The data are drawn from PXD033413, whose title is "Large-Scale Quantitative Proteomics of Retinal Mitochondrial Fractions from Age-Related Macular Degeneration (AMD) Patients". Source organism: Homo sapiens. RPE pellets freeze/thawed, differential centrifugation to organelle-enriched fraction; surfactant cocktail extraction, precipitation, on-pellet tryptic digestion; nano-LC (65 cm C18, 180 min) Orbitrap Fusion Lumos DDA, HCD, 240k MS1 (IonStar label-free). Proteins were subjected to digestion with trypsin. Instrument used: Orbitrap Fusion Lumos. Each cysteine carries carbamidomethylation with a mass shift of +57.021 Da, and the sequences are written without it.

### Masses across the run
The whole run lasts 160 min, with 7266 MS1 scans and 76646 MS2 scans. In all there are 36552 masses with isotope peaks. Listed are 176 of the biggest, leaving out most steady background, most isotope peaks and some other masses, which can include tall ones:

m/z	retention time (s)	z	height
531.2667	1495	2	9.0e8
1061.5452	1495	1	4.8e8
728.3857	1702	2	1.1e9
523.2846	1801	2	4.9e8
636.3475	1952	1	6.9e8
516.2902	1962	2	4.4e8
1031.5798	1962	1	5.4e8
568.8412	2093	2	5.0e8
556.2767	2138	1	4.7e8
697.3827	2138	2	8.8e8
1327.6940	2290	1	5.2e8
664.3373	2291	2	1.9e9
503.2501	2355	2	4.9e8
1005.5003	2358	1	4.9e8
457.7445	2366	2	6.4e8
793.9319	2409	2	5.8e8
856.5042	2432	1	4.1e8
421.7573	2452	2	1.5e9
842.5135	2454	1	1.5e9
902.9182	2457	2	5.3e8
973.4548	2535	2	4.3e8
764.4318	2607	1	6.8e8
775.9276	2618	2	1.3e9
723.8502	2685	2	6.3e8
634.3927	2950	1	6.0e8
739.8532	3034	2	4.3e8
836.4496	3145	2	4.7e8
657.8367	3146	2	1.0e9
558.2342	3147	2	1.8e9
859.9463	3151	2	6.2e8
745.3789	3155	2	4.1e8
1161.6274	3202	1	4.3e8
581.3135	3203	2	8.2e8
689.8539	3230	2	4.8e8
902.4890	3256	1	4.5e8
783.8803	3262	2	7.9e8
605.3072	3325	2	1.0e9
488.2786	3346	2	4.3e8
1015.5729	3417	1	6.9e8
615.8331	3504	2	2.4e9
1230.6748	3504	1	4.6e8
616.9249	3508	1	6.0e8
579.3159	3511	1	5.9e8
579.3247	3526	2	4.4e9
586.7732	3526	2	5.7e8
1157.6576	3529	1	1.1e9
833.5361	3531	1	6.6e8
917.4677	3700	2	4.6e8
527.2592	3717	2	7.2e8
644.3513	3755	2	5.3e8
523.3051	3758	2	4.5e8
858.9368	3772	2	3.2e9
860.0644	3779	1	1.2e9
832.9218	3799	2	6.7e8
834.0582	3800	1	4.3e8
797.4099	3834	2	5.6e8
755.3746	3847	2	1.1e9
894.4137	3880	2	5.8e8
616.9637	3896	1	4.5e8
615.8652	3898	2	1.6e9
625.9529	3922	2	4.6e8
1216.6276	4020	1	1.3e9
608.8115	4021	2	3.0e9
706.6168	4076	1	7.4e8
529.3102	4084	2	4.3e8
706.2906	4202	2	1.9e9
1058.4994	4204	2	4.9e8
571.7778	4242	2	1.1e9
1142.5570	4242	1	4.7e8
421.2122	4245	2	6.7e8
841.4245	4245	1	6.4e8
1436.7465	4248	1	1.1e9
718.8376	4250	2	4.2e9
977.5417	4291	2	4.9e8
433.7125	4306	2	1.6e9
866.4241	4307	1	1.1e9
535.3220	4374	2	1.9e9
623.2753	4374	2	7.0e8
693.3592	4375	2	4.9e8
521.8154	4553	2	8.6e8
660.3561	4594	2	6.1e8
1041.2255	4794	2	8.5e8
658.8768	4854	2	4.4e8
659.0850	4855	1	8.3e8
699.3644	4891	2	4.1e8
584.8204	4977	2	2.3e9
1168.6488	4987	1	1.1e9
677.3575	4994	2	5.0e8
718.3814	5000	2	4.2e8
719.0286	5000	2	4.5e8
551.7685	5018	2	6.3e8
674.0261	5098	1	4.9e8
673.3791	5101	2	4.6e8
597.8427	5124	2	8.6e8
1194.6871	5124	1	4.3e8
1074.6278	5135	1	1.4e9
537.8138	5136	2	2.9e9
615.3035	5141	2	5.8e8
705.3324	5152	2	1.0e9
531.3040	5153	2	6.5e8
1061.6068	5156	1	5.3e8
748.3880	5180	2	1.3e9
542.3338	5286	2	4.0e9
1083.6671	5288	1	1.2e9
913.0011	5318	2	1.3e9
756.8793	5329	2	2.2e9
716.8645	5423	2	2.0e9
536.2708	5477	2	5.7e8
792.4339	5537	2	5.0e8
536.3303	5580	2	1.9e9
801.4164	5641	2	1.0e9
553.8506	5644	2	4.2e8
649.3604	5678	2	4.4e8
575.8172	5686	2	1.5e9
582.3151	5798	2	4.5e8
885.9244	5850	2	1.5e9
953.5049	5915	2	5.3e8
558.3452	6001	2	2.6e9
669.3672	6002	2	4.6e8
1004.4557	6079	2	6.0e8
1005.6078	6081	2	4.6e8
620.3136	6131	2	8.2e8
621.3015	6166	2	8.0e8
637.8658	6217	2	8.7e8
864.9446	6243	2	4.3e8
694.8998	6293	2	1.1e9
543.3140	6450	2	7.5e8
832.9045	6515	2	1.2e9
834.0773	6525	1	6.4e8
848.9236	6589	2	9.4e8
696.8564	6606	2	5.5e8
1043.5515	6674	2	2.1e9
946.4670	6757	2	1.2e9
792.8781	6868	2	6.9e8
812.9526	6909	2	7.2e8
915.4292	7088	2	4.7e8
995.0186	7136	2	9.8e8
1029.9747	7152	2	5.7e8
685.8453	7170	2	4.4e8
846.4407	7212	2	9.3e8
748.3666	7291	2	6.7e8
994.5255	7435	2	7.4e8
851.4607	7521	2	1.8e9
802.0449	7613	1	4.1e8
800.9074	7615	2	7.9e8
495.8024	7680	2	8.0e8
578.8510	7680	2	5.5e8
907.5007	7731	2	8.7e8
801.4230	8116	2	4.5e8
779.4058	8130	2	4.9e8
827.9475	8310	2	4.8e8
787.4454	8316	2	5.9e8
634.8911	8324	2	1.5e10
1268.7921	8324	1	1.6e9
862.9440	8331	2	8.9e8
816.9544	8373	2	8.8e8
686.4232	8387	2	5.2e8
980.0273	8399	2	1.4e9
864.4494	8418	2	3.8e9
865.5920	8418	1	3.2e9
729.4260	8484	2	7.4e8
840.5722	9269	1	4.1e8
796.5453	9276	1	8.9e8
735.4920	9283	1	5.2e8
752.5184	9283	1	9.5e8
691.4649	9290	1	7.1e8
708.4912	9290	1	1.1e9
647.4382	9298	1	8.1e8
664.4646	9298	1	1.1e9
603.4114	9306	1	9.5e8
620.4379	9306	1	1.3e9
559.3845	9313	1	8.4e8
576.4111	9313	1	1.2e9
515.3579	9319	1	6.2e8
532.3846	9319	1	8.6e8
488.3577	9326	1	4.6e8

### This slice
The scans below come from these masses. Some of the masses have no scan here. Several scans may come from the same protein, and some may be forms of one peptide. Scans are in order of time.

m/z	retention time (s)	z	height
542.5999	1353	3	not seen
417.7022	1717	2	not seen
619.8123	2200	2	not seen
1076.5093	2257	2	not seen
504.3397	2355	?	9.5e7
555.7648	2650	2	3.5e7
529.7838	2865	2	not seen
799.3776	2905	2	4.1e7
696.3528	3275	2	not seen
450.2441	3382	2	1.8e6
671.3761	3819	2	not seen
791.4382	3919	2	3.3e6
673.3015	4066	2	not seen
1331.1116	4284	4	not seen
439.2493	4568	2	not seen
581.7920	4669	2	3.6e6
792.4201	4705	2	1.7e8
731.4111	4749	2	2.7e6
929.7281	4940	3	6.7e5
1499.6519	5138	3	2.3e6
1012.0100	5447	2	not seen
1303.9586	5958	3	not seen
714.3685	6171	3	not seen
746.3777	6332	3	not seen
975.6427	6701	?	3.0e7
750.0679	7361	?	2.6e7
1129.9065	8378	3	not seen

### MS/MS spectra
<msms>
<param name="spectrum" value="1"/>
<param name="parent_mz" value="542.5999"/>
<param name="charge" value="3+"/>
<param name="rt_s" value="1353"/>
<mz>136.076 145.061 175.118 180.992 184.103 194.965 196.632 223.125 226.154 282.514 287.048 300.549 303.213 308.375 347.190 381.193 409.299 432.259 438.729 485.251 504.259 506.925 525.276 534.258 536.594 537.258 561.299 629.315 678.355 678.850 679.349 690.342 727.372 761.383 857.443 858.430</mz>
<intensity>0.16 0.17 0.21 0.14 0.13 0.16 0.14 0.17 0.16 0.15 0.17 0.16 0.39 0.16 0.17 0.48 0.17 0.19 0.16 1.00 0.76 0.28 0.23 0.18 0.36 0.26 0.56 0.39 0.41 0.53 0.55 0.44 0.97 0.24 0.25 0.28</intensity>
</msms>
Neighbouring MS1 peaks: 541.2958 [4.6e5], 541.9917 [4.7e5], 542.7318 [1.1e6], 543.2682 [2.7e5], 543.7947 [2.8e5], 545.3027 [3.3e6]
Possible peptides:
* DGPVRPQN(deam)AEEEKR (very likely, 95%)
Protein: Zinc transporter SLC39A7 (SLC39A7, Q92504)
Fragment matches: 175.118 [y1]; 303.213 [y2]; 432.259 [y3]; 561.299 [y4]; 690.342 [y5]; 761.383 [y6]; 381.193 [y6²⁺]; 629.315 [y10²⁺]; 678.850 [y11²⁺]; 727.372 [y12²⁺]; 485.251 [y12³⁺]; 504.259 [y13³⁺]; 525.276 [b5]; 145.061 [a2]; 536.594 [prec-H2O³⁺]; 679.349 [y11²⁺ M+1]

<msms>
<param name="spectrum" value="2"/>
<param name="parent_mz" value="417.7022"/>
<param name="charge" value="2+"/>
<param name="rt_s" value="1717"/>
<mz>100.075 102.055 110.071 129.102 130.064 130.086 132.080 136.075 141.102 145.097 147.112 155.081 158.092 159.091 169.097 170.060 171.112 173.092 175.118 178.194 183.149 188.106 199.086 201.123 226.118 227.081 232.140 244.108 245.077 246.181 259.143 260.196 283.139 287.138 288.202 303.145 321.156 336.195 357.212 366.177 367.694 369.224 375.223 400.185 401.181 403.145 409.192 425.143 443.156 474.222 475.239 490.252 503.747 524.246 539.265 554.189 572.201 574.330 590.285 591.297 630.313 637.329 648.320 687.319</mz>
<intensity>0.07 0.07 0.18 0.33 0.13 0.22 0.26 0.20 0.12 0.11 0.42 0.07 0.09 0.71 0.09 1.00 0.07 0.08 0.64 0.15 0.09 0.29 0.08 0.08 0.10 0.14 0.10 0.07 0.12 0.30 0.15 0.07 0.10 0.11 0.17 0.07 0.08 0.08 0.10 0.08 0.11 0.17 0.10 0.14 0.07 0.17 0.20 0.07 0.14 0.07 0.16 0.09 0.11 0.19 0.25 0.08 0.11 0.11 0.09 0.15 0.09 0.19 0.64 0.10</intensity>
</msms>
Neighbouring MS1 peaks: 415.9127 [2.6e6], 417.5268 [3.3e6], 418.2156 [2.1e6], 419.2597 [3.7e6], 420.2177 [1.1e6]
Possible peptides:
* WGTDEVK (near certain, 99%)
Protein: Annexin A4 (ANXA4, P09525)
Fragment matches: 147.112 [y1]; 246.181 [y2]; 375.223 [y3]; 490.252 [y4]; 591.297 [y5]; 648.320 [y6]; 244.108 [b2]; 129.102 [y1-H2O]; 130.086 [y1-NH3]; 357.212 [y3-H2O]; 630.313 [y6-H2O]; 409.192 [prec-NH3²⁺]; 403.145 [internal GTDE]; 102.055 [Imm-E]; 159.091 [Imm-W]

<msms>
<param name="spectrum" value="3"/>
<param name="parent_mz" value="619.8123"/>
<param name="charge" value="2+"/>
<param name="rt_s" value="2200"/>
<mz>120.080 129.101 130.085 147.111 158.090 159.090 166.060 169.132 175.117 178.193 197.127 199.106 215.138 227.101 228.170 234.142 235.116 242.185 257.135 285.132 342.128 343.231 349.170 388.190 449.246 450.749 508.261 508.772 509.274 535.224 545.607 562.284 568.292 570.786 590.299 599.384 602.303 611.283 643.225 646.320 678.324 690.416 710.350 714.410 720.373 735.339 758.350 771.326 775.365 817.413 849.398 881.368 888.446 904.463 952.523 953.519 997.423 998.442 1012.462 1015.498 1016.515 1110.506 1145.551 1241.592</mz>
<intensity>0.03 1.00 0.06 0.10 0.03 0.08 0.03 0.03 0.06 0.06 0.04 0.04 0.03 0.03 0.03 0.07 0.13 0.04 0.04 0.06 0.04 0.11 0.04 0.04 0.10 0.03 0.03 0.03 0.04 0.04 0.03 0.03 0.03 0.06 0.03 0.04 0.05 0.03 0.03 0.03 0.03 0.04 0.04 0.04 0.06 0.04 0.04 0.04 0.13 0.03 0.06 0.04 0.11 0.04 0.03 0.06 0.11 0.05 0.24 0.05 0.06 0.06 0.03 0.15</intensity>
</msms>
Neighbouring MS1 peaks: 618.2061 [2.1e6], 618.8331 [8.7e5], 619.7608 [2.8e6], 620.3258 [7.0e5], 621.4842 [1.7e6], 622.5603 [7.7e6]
Possible peptides:
* KLFDSICNNK (likely, 80%)
Protein: Guanine nucleotide-binding protein G(i) subunit alpha-2 (GNAI2, P04899) (or a close relative), if the peptide is right
Fragment matches: 147.111 [y1]; 535.224 [y4]; 735.339 [y6]; 997.423 [y8]; 1110.506 [y9]; 242.185 [b2]; 129.101 [y1-H2O]; 130.085 [y1-NH3]; 611.283 [prec-NH3²⁺]; 120.080 [Imm-F]

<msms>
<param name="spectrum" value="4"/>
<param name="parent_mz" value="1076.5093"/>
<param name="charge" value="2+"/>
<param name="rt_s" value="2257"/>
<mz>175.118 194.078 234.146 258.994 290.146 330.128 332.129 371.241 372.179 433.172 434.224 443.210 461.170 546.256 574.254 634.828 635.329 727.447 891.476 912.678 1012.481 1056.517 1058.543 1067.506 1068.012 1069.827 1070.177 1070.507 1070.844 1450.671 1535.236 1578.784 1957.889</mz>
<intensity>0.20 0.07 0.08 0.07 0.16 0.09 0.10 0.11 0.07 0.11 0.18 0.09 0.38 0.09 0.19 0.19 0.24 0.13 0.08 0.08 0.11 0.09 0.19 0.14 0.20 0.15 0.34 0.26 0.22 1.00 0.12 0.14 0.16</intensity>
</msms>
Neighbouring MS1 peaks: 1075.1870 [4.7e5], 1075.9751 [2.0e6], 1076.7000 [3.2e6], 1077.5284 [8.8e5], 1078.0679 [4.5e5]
Possible peptides:
* MAEELKPMDTDKESIAESK (very likely, 90%)
Protein: Protein O-GlcNAcase (OGA, O60502)
Fragment matches: 234.146 [y2]; 434.224 [y4]; 891.476 [y8]; 1450.671 [y13]; 1578.784 [y14]; 332.129 [b3]; 461.170 [b4]; 574.254 [b5]; 433.172 [a4]; 546.256 [a5]; 1067.506 [prec-H2O²⁺]; 330.128 [internal AEE]; 372.179 [internal EEL]; 1068.012 [prec-H2O²⁺ M+1]

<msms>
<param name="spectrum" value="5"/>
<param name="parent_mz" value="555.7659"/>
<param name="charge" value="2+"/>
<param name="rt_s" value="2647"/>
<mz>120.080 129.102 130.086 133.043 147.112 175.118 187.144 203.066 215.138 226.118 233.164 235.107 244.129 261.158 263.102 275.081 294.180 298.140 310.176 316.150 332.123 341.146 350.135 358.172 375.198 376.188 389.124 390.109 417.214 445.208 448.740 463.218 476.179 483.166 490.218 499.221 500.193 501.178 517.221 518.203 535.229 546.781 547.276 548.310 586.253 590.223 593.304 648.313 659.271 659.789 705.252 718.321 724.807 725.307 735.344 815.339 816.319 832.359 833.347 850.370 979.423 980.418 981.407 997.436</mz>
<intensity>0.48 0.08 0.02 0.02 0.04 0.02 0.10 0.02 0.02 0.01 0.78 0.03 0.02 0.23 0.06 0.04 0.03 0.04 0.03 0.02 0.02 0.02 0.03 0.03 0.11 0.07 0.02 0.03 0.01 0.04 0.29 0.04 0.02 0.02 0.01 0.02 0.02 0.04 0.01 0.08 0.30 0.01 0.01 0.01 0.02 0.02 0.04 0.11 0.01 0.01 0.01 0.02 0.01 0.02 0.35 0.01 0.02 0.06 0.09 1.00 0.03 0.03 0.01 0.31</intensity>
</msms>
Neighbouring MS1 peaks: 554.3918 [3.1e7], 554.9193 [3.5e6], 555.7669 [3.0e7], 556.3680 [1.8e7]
Possible peptides:
* LFDSICNNK (near certain, 99%)
Protein: Guanine nucleotide-binding protein G(i) subunit alpha-2 (GNAI2, P04899) (or a close relative)
Fragment matches: 147.112 [y1]; 375.198 [y3]; 535.229 [y4]; 648.313 [y5]; 735.344 [y6]; 997.436 [y8]; 499.221 [y8²⁺]; 261.158 [b2]; 376.188 [b3]; 463.218 [b4]; 850.370 [b7]; 129.102 [y1-H2O]; 130.086 [y1-NH3]; 244.129 [y2-NH3]; 517.221 [y4-H2O]; 518.203 [y4-NH3]; 316.150 [y5-NH3²⁺]; 979.423 [y8-H2O]; 980.418 [y8-NH3]; 490.218 [y8-H2O²⁺]; 358.172 [b3-H2O]; 445.208 [b4-H2O]; 718.321 [b6-H2O]; 832.359 [b7-H2O]; 833.347 [b7-NH3]; 233.164 [a2]; 203.066 [internal DS]; 235.107 [internal FD-CO]; 263.102 [internal FD]; 275.081 [internal CN]; 332.123 [internal FDS-H2O]; 350.135 [internal FDS]; 389.124 [internal CNN]; 476.179 [internal DSIC]; 120.080 [Imm-F]; 133.043 [Imm-C(cam)]

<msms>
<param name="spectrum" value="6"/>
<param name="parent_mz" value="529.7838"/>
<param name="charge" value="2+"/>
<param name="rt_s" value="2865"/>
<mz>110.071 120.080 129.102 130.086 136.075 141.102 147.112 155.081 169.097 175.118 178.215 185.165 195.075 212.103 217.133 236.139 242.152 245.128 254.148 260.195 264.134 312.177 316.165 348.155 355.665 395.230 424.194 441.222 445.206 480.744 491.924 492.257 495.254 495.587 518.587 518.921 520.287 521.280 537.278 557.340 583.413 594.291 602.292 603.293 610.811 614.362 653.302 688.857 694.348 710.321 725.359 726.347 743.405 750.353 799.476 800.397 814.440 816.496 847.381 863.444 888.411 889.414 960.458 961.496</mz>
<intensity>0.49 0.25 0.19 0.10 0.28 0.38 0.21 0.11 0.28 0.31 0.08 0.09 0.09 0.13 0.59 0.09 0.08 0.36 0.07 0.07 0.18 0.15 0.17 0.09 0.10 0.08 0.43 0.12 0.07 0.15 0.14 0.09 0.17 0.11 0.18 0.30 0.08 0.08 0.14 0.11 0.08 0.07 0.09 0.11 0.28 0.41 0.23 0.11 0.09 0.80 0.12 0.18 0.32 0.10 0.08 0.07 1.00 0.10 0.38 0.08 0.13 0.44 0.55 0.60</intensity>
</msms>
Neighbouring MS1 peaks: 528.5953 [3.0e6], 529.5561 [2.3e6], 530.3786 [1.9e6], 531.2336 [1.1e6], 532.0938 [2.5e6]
Possible peptides:
* PFAEGPLATR (near certain, 99%)
Protein: Alpha-1,2-mannosyltransferase ALG9 (ALG9, Q9H6U8)
Fragment matches: 175.118 [y1]; 557.340 [y5]; 614.362 [y6]; 743.405 [y7]; 814.440 [y8]; 245.128 [b2]; 316.165 [b3]; 445.206 [b4]; 694.348 [b7-H2O]; 217.133 [a2]; 348.155 [internal FAE]; 120.080 [Imm-F]

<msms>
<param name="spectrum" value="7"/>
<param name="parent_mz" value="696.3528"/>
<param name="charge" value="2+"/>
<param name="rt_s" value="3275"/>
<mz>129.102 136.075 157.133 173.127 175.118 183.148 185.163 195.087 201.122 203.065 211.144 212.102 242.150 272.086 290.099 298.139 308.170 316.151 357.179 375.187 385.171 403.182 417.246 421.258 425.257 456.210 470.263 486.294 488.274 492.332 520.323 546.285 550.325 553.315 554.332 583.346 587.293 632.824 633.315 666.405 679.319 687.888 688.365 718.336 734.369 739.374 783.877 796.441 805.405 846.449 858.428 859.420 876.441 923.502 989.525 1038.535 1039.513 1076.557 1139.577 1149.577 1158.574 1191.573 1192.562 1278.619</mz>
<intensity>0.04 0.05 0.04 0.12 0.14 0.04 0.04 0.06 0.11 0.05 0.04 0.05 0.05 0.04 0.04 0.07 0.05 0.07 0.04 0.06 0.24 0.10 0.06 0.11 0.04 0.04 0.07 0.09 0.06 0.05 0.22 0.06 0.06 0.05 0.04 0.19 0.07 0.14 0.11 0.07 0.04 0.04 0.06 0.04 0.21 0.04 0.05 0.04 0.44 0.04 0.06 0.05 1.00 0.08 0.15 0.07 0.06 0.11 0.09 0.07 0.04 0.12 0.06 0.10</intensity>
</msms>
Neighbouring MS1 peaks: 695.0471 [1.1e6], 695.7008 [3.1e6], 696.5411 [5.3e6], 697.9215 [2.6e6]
Possible peptides:
* LSDSIAATSELER (near certain, 99%)
Protein: Thyroid receptor-interacting protein 11 (TRIP11, Q15643)
Fragment matches: 175.118 [y1]; 417.246 [y3]; 546.285 [y4]; 633.315 [y5]; 734.369 [y6]; 805.405 [y7]; 876.441 [y8]; 989.525 [y9]; 1076.557 [y10]; 1191.573 [y11]; 1278.619 [y12]; 201.122 [b2]; 316.151 [b3]; 403.182 [b4]; 587.293 [b6]; 858.428 [y8-H2O]; 859.420 [y8-NH3]; 298.139 [b3-H2O]; 385.171 [b4-H2O]; 173.127 [a2]; 375.187 [a4]; 203.065 [internal SD]; 272.086 [internal SDS-H2O]; 290.099 [internal SDS]

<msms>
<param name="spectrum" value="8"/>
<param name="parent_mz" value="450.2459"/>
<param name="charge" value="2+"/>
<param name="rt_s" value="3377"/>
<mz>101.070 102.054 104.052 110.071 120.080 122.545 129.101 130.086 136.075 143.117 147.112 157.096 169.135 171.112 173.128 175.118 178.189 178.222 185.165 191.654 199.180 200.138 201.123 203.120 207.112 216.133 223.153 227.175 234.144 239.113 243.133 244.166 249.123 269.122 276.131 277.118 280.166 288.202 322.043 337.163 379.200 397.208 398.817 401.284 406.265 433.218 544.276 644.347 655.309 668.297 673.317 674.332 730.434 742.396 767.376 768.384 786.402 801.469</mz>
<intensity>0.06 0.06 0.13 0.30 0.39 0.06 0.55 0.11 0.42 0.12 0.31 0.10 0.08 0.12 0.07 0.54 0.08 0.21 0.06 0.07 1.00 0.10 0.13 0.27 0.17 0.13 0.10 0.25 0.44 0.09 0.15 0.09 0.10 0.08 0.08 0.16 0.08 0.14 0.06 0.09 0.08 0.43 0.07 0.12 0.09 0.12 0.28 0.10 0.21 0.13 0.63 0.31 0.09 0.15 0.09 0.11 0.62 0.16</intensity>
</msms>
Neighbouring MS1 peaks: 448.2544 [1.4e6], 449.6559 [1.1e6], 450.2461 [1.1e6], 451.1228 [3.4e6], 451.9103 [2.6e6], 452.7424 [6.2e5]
Possible peptides:
* ILEFYSK (near certain, 99%)
Protein: Protein O-GlcNAcase (OGA, O60502)
Fragment matches: 147.112 [y1]; 234.144 [y2]; 397.208 [y3]; 544.276 [y4]; 673.317 [y5]; 337.163 [y5²⁺]; 786.402 [y6]; 227.175 [b2]; 129.101 [y1-H2O]; 130.086 [y1-NH3]; 216.133 [y2-H2O]; 379.200 [y3-H2O]; 655.309 [y5-H2O]; 768.384 [y6-H2O]; 199.180 [a2]; 243.133 [internal LE]; 249.123 [internal EF-CO]; 277.118 [internal EF]; 102.054 [Imm-E]; 120.080 [Imm-F]; 136.075 [Imm-Y]

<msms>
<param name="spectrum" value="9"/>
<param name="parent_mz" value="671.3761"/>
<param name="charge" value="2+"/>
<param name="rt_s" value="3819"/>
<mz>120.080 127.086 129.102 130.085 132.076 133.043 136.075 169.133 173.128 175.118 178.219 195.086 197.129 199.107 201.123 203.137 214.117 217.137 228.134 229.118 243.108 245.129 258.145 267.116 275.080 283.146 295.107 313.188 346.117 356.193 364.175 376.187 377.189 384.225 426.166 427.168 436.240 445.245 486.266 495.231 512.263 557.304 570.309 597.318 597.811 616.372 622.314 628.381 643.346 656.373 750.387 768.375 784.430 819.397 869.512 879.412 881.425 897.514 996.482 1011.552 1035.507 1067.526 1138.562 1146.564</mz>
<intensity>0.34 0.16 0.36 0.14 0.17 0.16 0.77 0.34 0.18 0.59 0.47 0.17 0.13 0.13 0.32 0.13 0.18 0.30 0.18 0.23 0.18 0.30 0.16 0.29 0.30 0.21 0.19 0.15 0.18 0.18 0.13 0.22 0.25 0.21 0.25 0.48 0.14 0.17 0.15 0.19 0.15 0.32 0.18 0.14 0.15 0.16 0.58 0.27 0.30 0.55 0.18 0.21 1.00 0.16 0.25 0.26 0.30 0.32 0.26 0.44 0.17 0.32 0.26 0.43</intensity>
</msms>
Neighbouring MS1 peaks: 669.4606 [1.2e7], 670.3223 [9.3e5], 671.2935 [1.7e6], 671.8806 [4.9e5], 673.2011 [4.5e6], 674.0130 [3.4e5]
Possible peptides:
* RTVEAVQLNQAL (near certain, 99%)
Protein: Short-chain dehydrogenase/reductase 3 (DHRS3, O75911)
Fragment matches: 203.137 [y2]; 445.245 [y4]; 486.266 [b4]; 557.304 [b5]; 656.373 [b6]; 784.430 [b7]; 897.514 [b8]; 1011.552 [b9]; 570.309 [b10²⁺]; 313.188 [y3-H2O]; 597.318 [b11-NH3²⁺]; 628.381 [a6]

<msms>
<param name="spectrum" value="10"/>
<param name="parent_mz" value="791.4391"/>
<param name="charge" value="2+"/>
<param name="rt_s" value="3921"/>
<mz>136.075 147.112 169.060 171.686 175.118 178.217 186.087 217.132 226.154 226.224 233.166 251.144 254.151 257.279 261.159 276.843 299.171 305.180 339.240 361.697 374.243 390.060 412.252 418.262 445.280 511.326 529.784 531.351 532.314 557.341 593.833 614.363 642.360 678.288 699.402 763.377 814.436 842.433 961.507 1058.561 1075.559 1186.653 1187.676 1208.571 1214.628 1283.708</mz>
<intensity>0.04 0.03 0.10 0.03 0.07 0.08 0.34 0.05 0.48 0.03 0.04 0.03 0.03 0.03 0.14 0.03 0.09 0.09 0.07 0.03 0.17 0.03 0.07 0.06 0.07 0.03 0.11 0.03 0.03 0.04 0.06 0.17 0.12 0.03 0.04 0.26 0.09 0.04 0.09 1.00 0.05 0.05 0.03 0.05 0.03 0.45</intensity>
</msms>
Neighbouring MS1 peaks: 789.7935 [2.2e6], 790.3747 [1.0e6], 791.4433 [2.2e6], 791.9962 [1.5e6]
Against scan 6, this peptide measures about 523.31 Da heavier. The peaks in common include scan 6's y1, y5, y6 and y8.
Possible peptides:
* GQLPKPFAEGPLATR (near certain, 99%)
Protein: Alpha-1,2-mannosyltransferase ALG9 (ALG9, Q9H6U8)
Fragment matches: 175.118 [y1]; 557.341 [y5]; 614.363 [y6]; 814.436 [y8]; 961.507 [y9]; 1058.561 [y10]; 529.784 [y10²⁺]; 1186.653 [y11]; 593.833 [y11²⁺]; 1283.708 [y12]; 642.360 [y12²⁺]; 186.087 [b2]; 299.171 [b3]; 169.060 [b2-NH3]; 226.154 [internal PK]; 339.240 [internal LPK]

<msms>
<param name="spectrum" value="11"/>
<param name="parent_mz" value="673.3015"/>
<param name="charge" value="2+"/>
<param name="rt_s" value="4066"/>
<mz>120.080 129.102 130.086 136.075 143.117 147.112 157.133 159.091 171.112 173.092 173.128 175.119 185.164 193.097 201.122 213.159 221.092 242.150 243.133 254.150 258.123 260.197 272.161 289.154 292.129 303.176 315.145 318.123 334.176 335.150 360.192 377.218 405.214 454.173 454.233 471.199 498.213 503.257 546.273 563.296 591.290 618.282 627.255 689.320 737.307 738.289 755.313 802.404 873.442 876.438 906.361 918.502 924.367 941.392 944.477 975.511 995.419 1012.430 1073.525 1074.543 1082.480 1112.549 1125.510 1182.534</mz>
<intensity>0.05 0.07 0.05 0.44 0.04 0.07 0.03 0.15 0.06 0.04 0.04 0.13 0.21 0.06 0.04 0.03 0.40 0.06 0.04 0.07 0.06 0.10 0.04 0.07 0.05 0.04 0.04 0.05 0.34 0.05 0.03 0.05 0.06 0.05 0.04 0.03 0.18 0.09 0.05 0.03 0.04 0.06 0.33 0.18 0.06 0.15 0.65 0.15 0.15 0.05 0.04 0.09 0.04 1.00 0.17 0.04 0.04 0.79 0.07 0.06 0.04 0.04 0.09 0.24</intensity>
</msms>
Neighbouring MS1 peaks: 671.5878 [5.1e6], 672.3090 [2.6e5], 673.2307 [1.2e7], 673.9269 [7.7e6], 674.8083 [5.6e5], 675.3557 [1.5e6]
Possible peptides:
* YGLAWQEYCR (near certain, 99%)
Protein: Delta(14)-sterol reductase TM7SF2 (TM7SF2, O76062)
Fragment matches: 175.119 [y1]; 335.150 [y2]; 498.213 [y3]; 627.255 [y4]; 755.313 [y5]; 941.392 [y6]; 471.199 [y6²⁺]; 1012.430 [y7]; 1125.510 [y8]; 1182.534 [y9]; 221.092 [b2]; 334.176 [b3]; 405.214 [b4]; 591.290 [b5]; 318.123 [y2-NH3]; 737.307 [y5-H2O]; 738.289 [y5-NH3]; 924.367 [y6-NH3]; 193.097 [a2]; 377.218 [a4]; 563.296 [a5]; 143.117 [internal GL-CO]; 171.112 [internal GL]; 242.150 [internal GLA]; 258.123 [internal AW]; 315.145 [internal WQ]; 136.075 [Imm-Y]; 159.091 [Imm-W]

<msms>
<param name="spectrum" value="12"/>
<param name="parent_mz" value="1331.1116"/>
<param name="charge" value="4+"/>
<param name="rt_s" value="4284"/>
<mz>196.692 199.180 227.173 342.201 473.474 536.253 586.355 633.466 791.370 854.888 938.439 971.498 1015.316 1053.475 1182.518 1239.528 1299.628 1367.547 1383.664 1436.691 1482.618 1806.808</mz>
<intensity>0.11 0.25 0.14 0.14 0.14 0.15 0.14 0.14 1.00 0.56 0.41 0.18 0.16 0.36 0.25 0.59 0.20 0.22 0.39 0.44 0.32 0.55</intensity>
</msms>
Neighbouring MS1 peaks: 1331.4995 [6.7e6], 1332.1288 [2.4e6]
Possible peptides: unassigned

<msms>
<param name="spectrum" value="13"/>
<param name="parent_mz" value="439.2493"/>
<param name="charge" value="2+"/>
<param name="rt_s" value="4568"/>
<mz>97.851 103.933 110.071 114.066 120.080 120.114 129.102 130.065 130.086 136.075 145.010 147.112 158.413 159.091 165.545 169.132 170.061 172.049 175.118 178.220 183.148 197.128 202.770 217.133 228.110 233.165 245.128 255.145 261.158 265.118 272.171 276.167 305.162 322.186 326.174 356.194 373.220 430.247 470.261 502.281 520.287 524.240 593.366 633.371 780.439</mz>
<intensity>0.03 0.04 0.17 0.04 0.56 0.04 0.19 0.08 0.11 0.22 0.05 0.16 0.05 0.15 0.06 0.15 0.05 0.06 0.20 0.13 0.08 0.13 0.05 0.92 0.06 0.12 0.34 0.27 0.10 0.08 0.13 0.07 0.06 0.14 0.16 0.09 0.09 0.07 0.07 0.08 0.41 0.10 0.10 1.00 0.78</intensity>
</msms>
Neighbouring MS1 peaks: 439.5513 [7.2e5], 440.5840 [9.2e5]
Possible peptides:
* PFLFTPR (near certain, 99%)
Protein: Myosin-14 (MYH14, Q7Z406)
Fragment matches: 175.118 [y1]; 272.171 [y2]; 373.220 [y3]; 520.287 [y4]; 633.371 [y5]; 780.439 [y6]; 245.128 [b2]; 255.145 [y2-NH3]; 356.194 [y3-NH3]; 502.281 [y4-H2O]; 217.133 [a2]; 430.247 [prec-H2O²⁺]; 233.165 [internal FL-CO]; 261.158 [internal FL]; 120.080 [Imm-F]

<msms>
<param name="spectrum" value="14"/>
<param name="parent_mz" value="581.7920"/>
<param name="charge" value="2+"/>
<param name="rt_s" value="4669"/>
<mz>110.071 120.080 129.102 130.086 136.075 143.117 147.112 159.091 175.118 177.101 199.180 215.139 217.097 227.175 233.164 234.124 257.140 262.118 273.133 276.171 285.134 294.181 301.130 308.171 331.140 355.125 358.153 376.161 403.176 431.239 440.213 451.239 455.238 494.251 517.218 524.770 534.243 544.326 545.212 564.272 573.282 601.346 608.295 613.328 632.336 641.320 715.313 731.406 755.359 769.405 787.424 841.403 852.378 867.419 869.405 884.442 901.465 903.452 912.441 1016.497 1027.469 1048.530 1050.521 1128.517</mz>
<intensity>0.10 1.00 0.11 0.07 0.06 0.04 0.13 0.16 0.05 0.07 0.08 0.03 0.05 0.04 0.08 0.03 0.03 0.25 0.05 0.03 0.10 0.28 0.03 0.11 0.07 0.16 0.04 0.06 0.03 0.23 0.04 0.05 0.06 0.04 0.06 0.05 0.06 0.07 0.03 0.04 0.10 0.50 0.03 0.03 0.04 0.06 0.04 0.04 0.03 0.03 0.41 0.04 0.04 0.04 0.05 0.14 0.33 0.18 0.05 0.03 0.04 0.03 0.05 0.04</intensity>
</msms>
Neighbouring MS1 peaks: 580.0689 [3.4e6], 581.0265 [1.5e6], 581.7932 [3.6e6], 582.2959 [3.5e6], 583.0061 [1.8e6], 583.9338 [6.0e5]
Possible peptides:
* GGFNWGLHFK (near certain, 99%)
Protein: Polypeptide N-acetylgalactosaminyltransferase 11 (GALNT11, Q8NCW6)
Fragment matches: 147.112 [y1]; 294.181 [y2]; 431.239 [y3]; 544.326 [y4]; 601.346 [y5]; 787.424 [y6]; 901.465 [y7]; 451.239 [y7²⁺]; 1048.530 [y8]; 524.770 [y8²⁺]; 262.118 [b3]; 376.161 [b4]; 869.405 [b8]; 129.102 [y1-H2O]; 130.086 [y1-NH3]; 276.171 [y2-H2O]; 884.442 [y7-NH3]; 358.153 [b4-H2O]; 545.212 [b5-NH3]; 715.313 [b7-NH3]; 852.378 [b8-NH3]; 234.124 [a3]; 573.282 [prec-NH3²⁺]; 257.140 [internal HF-CO]; 273.133 [internal NW-CO]; 285.134 [internal HF]; 301.130 [internal NW]; 308.171 [internal GLH]; 455.238 [internal GLHF]; 494.251 [internal WGLH]; 110.071 [Imm-H]; 120.080 [Imm-F]; 159.091 [Imm-W]

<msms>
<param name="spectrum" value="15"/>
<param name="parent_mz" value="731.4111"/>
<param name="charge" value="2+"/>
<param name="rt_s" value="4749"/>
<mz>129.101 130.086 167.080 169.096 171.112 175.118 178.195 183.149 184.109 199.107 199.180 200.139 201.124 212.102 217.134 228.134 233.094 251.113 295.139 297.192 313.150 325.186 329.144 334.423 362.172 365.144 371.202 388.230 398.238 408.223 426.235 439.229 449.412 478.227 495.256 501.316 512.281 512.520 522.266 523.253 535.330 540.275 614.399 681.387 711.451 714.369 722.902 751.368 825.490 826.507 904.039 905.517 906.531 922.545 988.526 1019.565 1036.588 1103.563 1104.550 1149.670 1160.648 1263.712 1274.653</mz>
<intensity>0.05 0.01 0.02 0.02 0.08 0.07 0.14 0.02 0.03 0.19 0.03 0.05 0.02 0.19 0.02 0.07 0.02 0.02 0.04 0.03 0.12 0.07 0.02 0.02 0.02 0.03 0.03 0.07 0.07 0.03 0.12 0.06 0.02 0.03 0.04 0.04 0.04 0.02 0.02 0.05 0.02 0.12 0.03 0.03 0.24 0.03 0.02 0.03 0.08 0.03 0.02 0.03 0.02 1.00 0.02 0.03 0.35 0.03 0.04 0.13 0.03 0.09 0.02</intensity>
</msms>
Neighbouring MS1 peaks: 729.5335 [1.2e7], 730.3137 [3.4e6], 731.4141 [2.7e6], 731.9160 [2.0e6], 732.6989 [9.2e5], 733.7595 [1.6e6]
Possible peptides:
* TPNLNPNPLINVR (near certain, 99%)
Protein: Membralin (TMEM259, Q4ZIN3)
Fragment matches: 175.118 [y1]; 388.230 [y3]; 501.316 [y4]; 614.399 [y5]; 711.451 [y6]; 825.490 [y7]; 922.545 [y8]; 1036.588 [y9]; 1149.670 [y10]; 1263.712 [y11]; 199.107 [b2]; 313.150 [b3]; 426.235 [b4]; 540.275 [b5]; 751.368 [b7]; 371.202 [y3-NH3]; 905.517 [y8-NH3]; 1019.565 [y9-NH3]; 295.139 [b3-H2O]; 408.223 [b4-H2O]; 522.266 [b5-H2O]; 523.253 [b5-NH3]; 171.112 [a2]; 398.238 [a4]; 512.281 [a5]; 722.902 [prec-NH3²⁺]; 184.109 [internal PN-CO]; 200.139 [internal NL-CO]; 212.102 [internal PN]; 228.134 [internal NL]; 325.186 [internal PNL]; 439.229 [internal PNLN]

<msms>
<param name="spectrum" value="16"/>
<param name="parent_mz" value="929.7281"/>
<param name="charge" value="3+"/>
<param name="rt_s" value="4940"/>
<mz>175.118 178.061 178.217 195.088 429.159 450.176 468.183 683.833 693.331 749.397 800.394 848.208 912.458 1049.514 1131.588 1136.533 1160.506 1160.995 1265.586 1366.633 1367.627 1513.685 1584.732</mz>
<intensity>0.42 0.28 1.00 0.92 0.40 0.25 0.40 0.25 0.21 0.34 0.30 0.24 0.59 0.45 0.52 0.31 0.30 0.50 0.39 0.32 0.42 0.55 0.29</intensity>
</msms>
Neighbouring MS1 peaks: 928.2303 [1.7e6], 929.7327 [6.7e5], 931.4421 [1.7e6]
Possible peptides:
* GHDGTPESDCFAFTESHYNAELFR (very likely, 90%)
Protein: Rab GTPase-activating protein 1 (RABGAP1, Q9Y3P9)
Fragment matches: 175.118 [y1]; 749.397 [y6]; 912.458 [y7]; 1049.514 [y8]; 1136.533 [y9]; 1265.586 [y10]; 1366.633 [y11]; 683.833 [y11²⁺]; 1513.685 [y12]; 1584.732 [y13]; 1160.506 [y19²⁺]; 195.088 [b2]; 468.183 [b5]; 450.176 [b5-H2O]; 429.159 [internal PESD]; 1367.627 [y11 M+1]

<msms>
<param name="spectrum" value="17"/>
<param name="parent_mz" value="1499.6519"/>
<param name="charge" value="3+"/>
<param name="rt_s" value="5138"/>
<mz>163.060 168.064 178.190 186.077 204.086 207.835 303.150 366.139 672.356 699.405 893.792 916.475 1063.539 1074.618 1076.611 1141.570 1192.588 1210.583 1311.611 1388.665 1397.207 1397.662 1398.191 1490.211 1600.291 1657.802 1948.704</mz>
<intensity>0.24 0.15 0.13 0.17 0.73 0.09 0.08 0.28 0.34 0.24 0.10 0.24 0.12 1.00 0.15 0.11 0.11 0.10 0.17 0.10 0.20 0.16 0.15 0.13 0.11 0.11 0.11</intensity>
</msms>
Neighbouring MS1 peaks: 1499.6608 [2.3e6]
Possible peptides: none found

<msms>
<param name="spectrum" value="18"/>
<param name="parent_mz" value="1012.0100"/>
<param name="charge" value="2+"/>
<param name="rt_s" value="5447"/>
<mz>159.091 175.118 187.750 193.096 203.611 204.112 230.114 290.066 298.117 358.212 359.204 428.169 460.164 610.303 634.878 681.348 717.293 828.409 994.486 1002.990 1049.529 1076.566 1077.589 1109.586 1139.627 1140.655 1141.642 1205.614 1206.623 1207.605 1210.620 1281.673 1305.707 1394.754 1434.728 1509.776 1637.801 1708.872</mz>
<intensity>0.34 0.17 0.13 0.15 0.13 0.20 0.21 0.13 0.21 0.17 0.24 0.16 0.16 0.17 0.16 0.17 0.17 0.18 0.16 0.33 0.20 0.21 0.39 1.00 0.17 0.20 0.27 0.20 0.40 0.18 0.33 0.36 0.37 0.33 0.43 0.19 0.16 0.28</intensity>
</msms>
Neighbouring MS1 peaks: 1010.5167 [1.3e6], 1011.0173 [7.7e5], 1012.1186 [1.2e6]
Possible peptides:
* WQAQDLATPLAFAHNPSR (near certain, 99%)
Protein: NAD-dependent protein deacylase sirtuin-5, mitochondrial (SIRT5, Q9NXA8)
Fragment matches: 175.118 [y1]; 359.204 [y3]; 610.303 [y5]; 681.348 [y6]; 828.409 [y7]; 1109.586 [y10]; 1210.620 [y11]; 1281.673 [y12]; 1394.754 [y13]; 1509.776 [y14]; 1708.872 [y16]; 298.117 [b2-NH3]; 1002.990 [prec-H2O²⁺]; 159.091 [Imm-W]

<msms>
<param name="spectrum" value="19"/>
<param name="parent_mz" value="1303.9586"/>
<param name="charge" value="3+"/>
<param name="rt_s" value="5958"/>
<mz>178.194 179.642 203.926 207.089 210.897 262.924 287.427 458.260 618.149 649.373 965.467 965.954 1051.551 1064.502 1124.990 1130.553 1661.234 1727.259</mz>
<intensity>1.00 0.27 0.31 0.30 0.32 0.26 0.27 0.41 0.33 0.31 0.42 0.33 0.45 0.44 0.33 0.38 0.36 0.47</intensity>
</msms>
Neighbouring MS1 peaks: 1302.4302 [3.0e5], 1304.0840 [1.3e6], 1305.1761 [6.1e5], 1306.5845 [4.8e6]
Possible peptides:
* KLESPPPSTNPFLEDEPTPEMEELATEKGDLDQPK picked at isotope +1 (toss-up, 60%)
Protein: Vacuolar protein sorting-associated protein 53 homolog (VPS53, Q5VIR6), if the peptide is right
Fragment matches: 1130.553 [y10]; 965.467 [y17²⁺]; 1064.502 [y19²⁺]; 458.260 [b4]; 1051.551 [b10]

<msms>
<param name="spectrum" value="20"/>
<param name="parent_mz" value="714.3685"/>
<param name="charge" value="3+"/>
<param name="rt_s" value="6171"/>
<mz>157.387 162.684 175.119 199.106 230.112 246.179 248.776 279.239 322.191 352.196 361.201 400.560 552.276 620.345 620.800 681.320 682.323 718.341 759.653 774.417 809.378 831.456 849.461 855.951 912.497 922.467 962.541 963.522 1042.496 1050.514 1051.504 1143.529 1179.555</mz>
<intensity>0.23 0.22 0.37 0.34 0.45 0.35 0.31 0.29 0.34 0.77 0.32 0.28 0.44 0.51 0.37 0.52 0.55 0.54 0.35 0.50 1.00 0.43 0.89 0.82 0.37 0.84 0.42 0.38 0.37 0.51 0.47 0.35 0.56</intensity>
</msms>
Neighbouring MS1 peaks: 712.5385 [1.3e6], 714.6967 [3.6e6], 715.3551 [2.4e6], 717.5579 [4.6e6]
Possible peptides:
* HLQLQTQLEQLQEETFR (near certain, 99%)
Protein: Protein Hook homolog 3 (HOOK3, Q86VS8)
Fragment matches: 175.119 [y1]; 322.191 [y2]; 552.276 [y4]; 681.320 [y5]; 809.378 [y6]; 922.467 [y7]; 1050.514 [y8]; 1179.555 [y9]; 620.345 [b5]; 361.201 [b6²⁺]; 849.461 [b7]; 962.541 [b8]; 352.196 [b6-H2O²⁺]; 831.456 [b7-H2O]; 230.112 [internal QT]

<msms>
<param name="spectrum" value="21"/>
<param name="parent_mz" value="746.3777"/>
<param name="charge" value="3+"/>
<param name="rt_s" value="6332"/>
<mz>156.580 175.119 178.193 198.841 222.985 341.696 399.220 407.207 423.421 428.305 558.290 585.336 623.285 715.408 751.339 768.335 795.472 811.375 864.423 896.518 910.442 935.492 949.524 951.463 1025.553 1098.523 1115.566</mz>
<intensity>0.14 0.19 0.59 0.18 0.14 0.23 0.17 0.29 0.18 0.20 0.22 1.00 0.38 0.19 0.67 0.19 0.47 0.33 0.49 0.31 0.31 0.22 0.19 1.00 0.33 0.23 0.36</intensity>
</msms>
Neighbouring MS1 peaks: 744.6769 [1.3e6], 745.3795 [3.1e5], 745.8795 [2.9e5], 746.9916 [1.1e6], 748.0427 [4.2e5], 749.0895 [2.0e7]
Possible peptides:
* RIDSLPLTENFSLQTDMTR (near certain, 99%)
Protein: Adenomatous polyposis coli protein (APC, P25054)
Fragment matches: 175.119 [y1]; 407.207 [y3]; 623.285 [y5]; 751.339 [y6]; 864.423 [y7]; 951.463 [y8]; 1098.523 [y9]; 585.336 [b5]; 341.696 [b6²⁺]; 795.472 [b7]; 896.518 [b8]; 1025.553 [b9]

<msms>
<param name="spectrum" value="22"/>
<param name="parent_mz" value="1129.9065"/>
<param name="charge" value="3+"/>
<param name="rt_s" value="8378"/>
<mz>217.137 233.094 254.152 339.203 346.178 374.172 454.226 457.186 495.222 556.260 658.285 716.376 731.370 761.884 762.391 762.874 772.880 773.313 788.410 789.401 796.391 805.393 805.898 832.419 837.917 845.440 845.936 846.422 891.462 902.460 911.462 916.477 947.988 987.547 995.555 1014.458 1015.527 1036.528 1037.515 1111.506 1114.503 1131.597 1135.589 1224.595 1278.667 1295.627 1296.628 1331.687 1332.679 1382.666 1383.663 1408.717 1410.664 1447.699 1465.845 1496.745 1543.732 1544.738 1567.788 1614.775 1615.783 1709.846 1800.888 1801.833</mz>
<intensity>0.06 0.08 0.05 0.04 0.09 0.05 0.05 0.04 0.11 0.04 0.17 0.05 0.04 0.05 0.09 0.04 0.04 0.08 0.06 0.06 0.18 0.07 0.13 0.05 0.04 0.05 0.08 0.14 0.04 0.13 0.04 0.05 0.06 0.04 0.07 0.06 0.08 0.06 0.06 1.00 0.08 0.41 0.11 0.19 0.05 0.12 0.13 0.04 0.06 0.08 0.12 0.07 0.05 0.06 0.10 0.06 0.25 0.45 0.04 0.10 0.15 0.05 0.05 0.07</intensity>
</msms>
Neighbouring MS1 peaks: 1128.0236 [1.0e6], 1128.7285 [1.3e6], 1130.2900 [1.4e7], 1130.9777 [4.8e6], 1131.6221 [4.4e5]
Possible peptides:
* MLELQNGHIVCLNSVLALSAIPGAIDYCTSK (near certain, 99%)
Protein: Short-chain dehydrogenase/reductase 3 (DHRS3, O75911)
Fragment matches: 495.222 [y4]; 658.285 [y5]; 773.313 [y6]; 1014.458 [y9]; 1111.506 [y10]; 556.260 [y10²⁺]; 1224.595 [y11]; 1382.666 [y13]; 374.172 [b3]; 1036.528 [b9]; 1135.589 [b10]; 1295.627 [b11]; 1408.717 [b12]; 761.884 [b13²⁺]; 805.393 [b14²⁺]; 911.462 [b16²⁺]; 796.391 [b14-H2O²⁺]; 845.936 [b15-H2O²⁺]; 846.422 [b15-NH3²⁺]; 902.460 [b16-H2O²⁺]; 217.137 [a2]; 346.178 [a3]; 339.203 [internal AIPG]; 762.391 [b13²⁺ M+1]; 805.898 [b14²⁺ M+1]; 1296.628 [b11 M+1]; 1383.663 [y13 M+1]

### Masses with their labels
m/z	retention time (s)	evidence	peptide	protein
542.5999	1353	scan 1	DGPVRPQN(deam)AEEEKR	SLC39A7
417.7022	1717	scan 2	WGTDEVK	ANXA4
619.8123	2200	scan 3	KLFDSICNNK (uncertain)	GNAI2 (or a close relative), if the peptide is right
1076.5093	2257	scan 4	MAEELKPMDTDKESIAESK	OGA
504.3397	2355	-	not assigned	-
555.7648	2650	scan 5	LFDSICNNK	GNAI2 (or a close relative)
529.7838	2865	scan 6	PFAEGPLATR	ALG9
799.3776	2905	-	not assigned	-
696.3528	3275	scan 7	LSDSIAATSELER	TRIP11
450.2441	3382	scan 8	ILEFYSK	OGA
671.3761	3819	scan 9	RTVEAVQLNQAL	DHRS3
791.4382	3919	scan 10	GQLPKPFAEGPLATR	ALG9
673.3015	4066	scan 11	YGLAWQEYCR	TM7SF2
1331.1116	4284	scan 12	not assigned	-
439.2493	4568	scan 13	PFLFTPR	MYH14
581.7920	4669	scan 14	GGFNWGLHFK	GALNT11
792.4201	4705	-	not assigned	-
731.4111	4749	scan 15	TPNLNPNPLINVR	TMEM259
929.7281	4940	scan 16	GHDGTPESDCFAFTESHYNAELFR	RABGAP1
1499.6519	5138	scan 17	not assigned	-
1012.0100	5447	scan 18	WQAQDLATPLAFAHNPSR	SIRT5
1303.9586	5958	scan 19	KLESPPPSTNPFLEDEPTPEMEELATEKGDLDQPK picked at isotope +1 (uncertain)	VPS53, if the peptide is right
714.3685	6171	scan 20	HLQLQTQLEQLQEETFR	HOOK3
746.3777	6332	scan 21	RIDSLPLTENFSLQTDMTR	APC
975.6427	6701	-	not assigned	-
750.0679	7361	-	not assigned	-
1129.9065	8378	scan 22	MLELQNGHIVCLNSVLALSAIPGAIDYCTSK	DHRS3

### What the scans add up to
- Scans 4 and 8: 2 peptides of Protein O-GlcNAcase (OGA, O60502). These scans cover residues 492-510 and 887-893 of its 916 residues.
- Scans 6 and 10: 2 peptides of Alpha-1,2-mannosyltransferase ALG9 (ALG9, Q9H6U8). These scans cover residues 496-510 of its 611 residues.
- Scans 9 and 22: 2 peptides of Short-chain dehydrogenase/reductase 3 (DHRS3, O75911). These scans cover residues 162-192 and 249-260 of its 302 residues.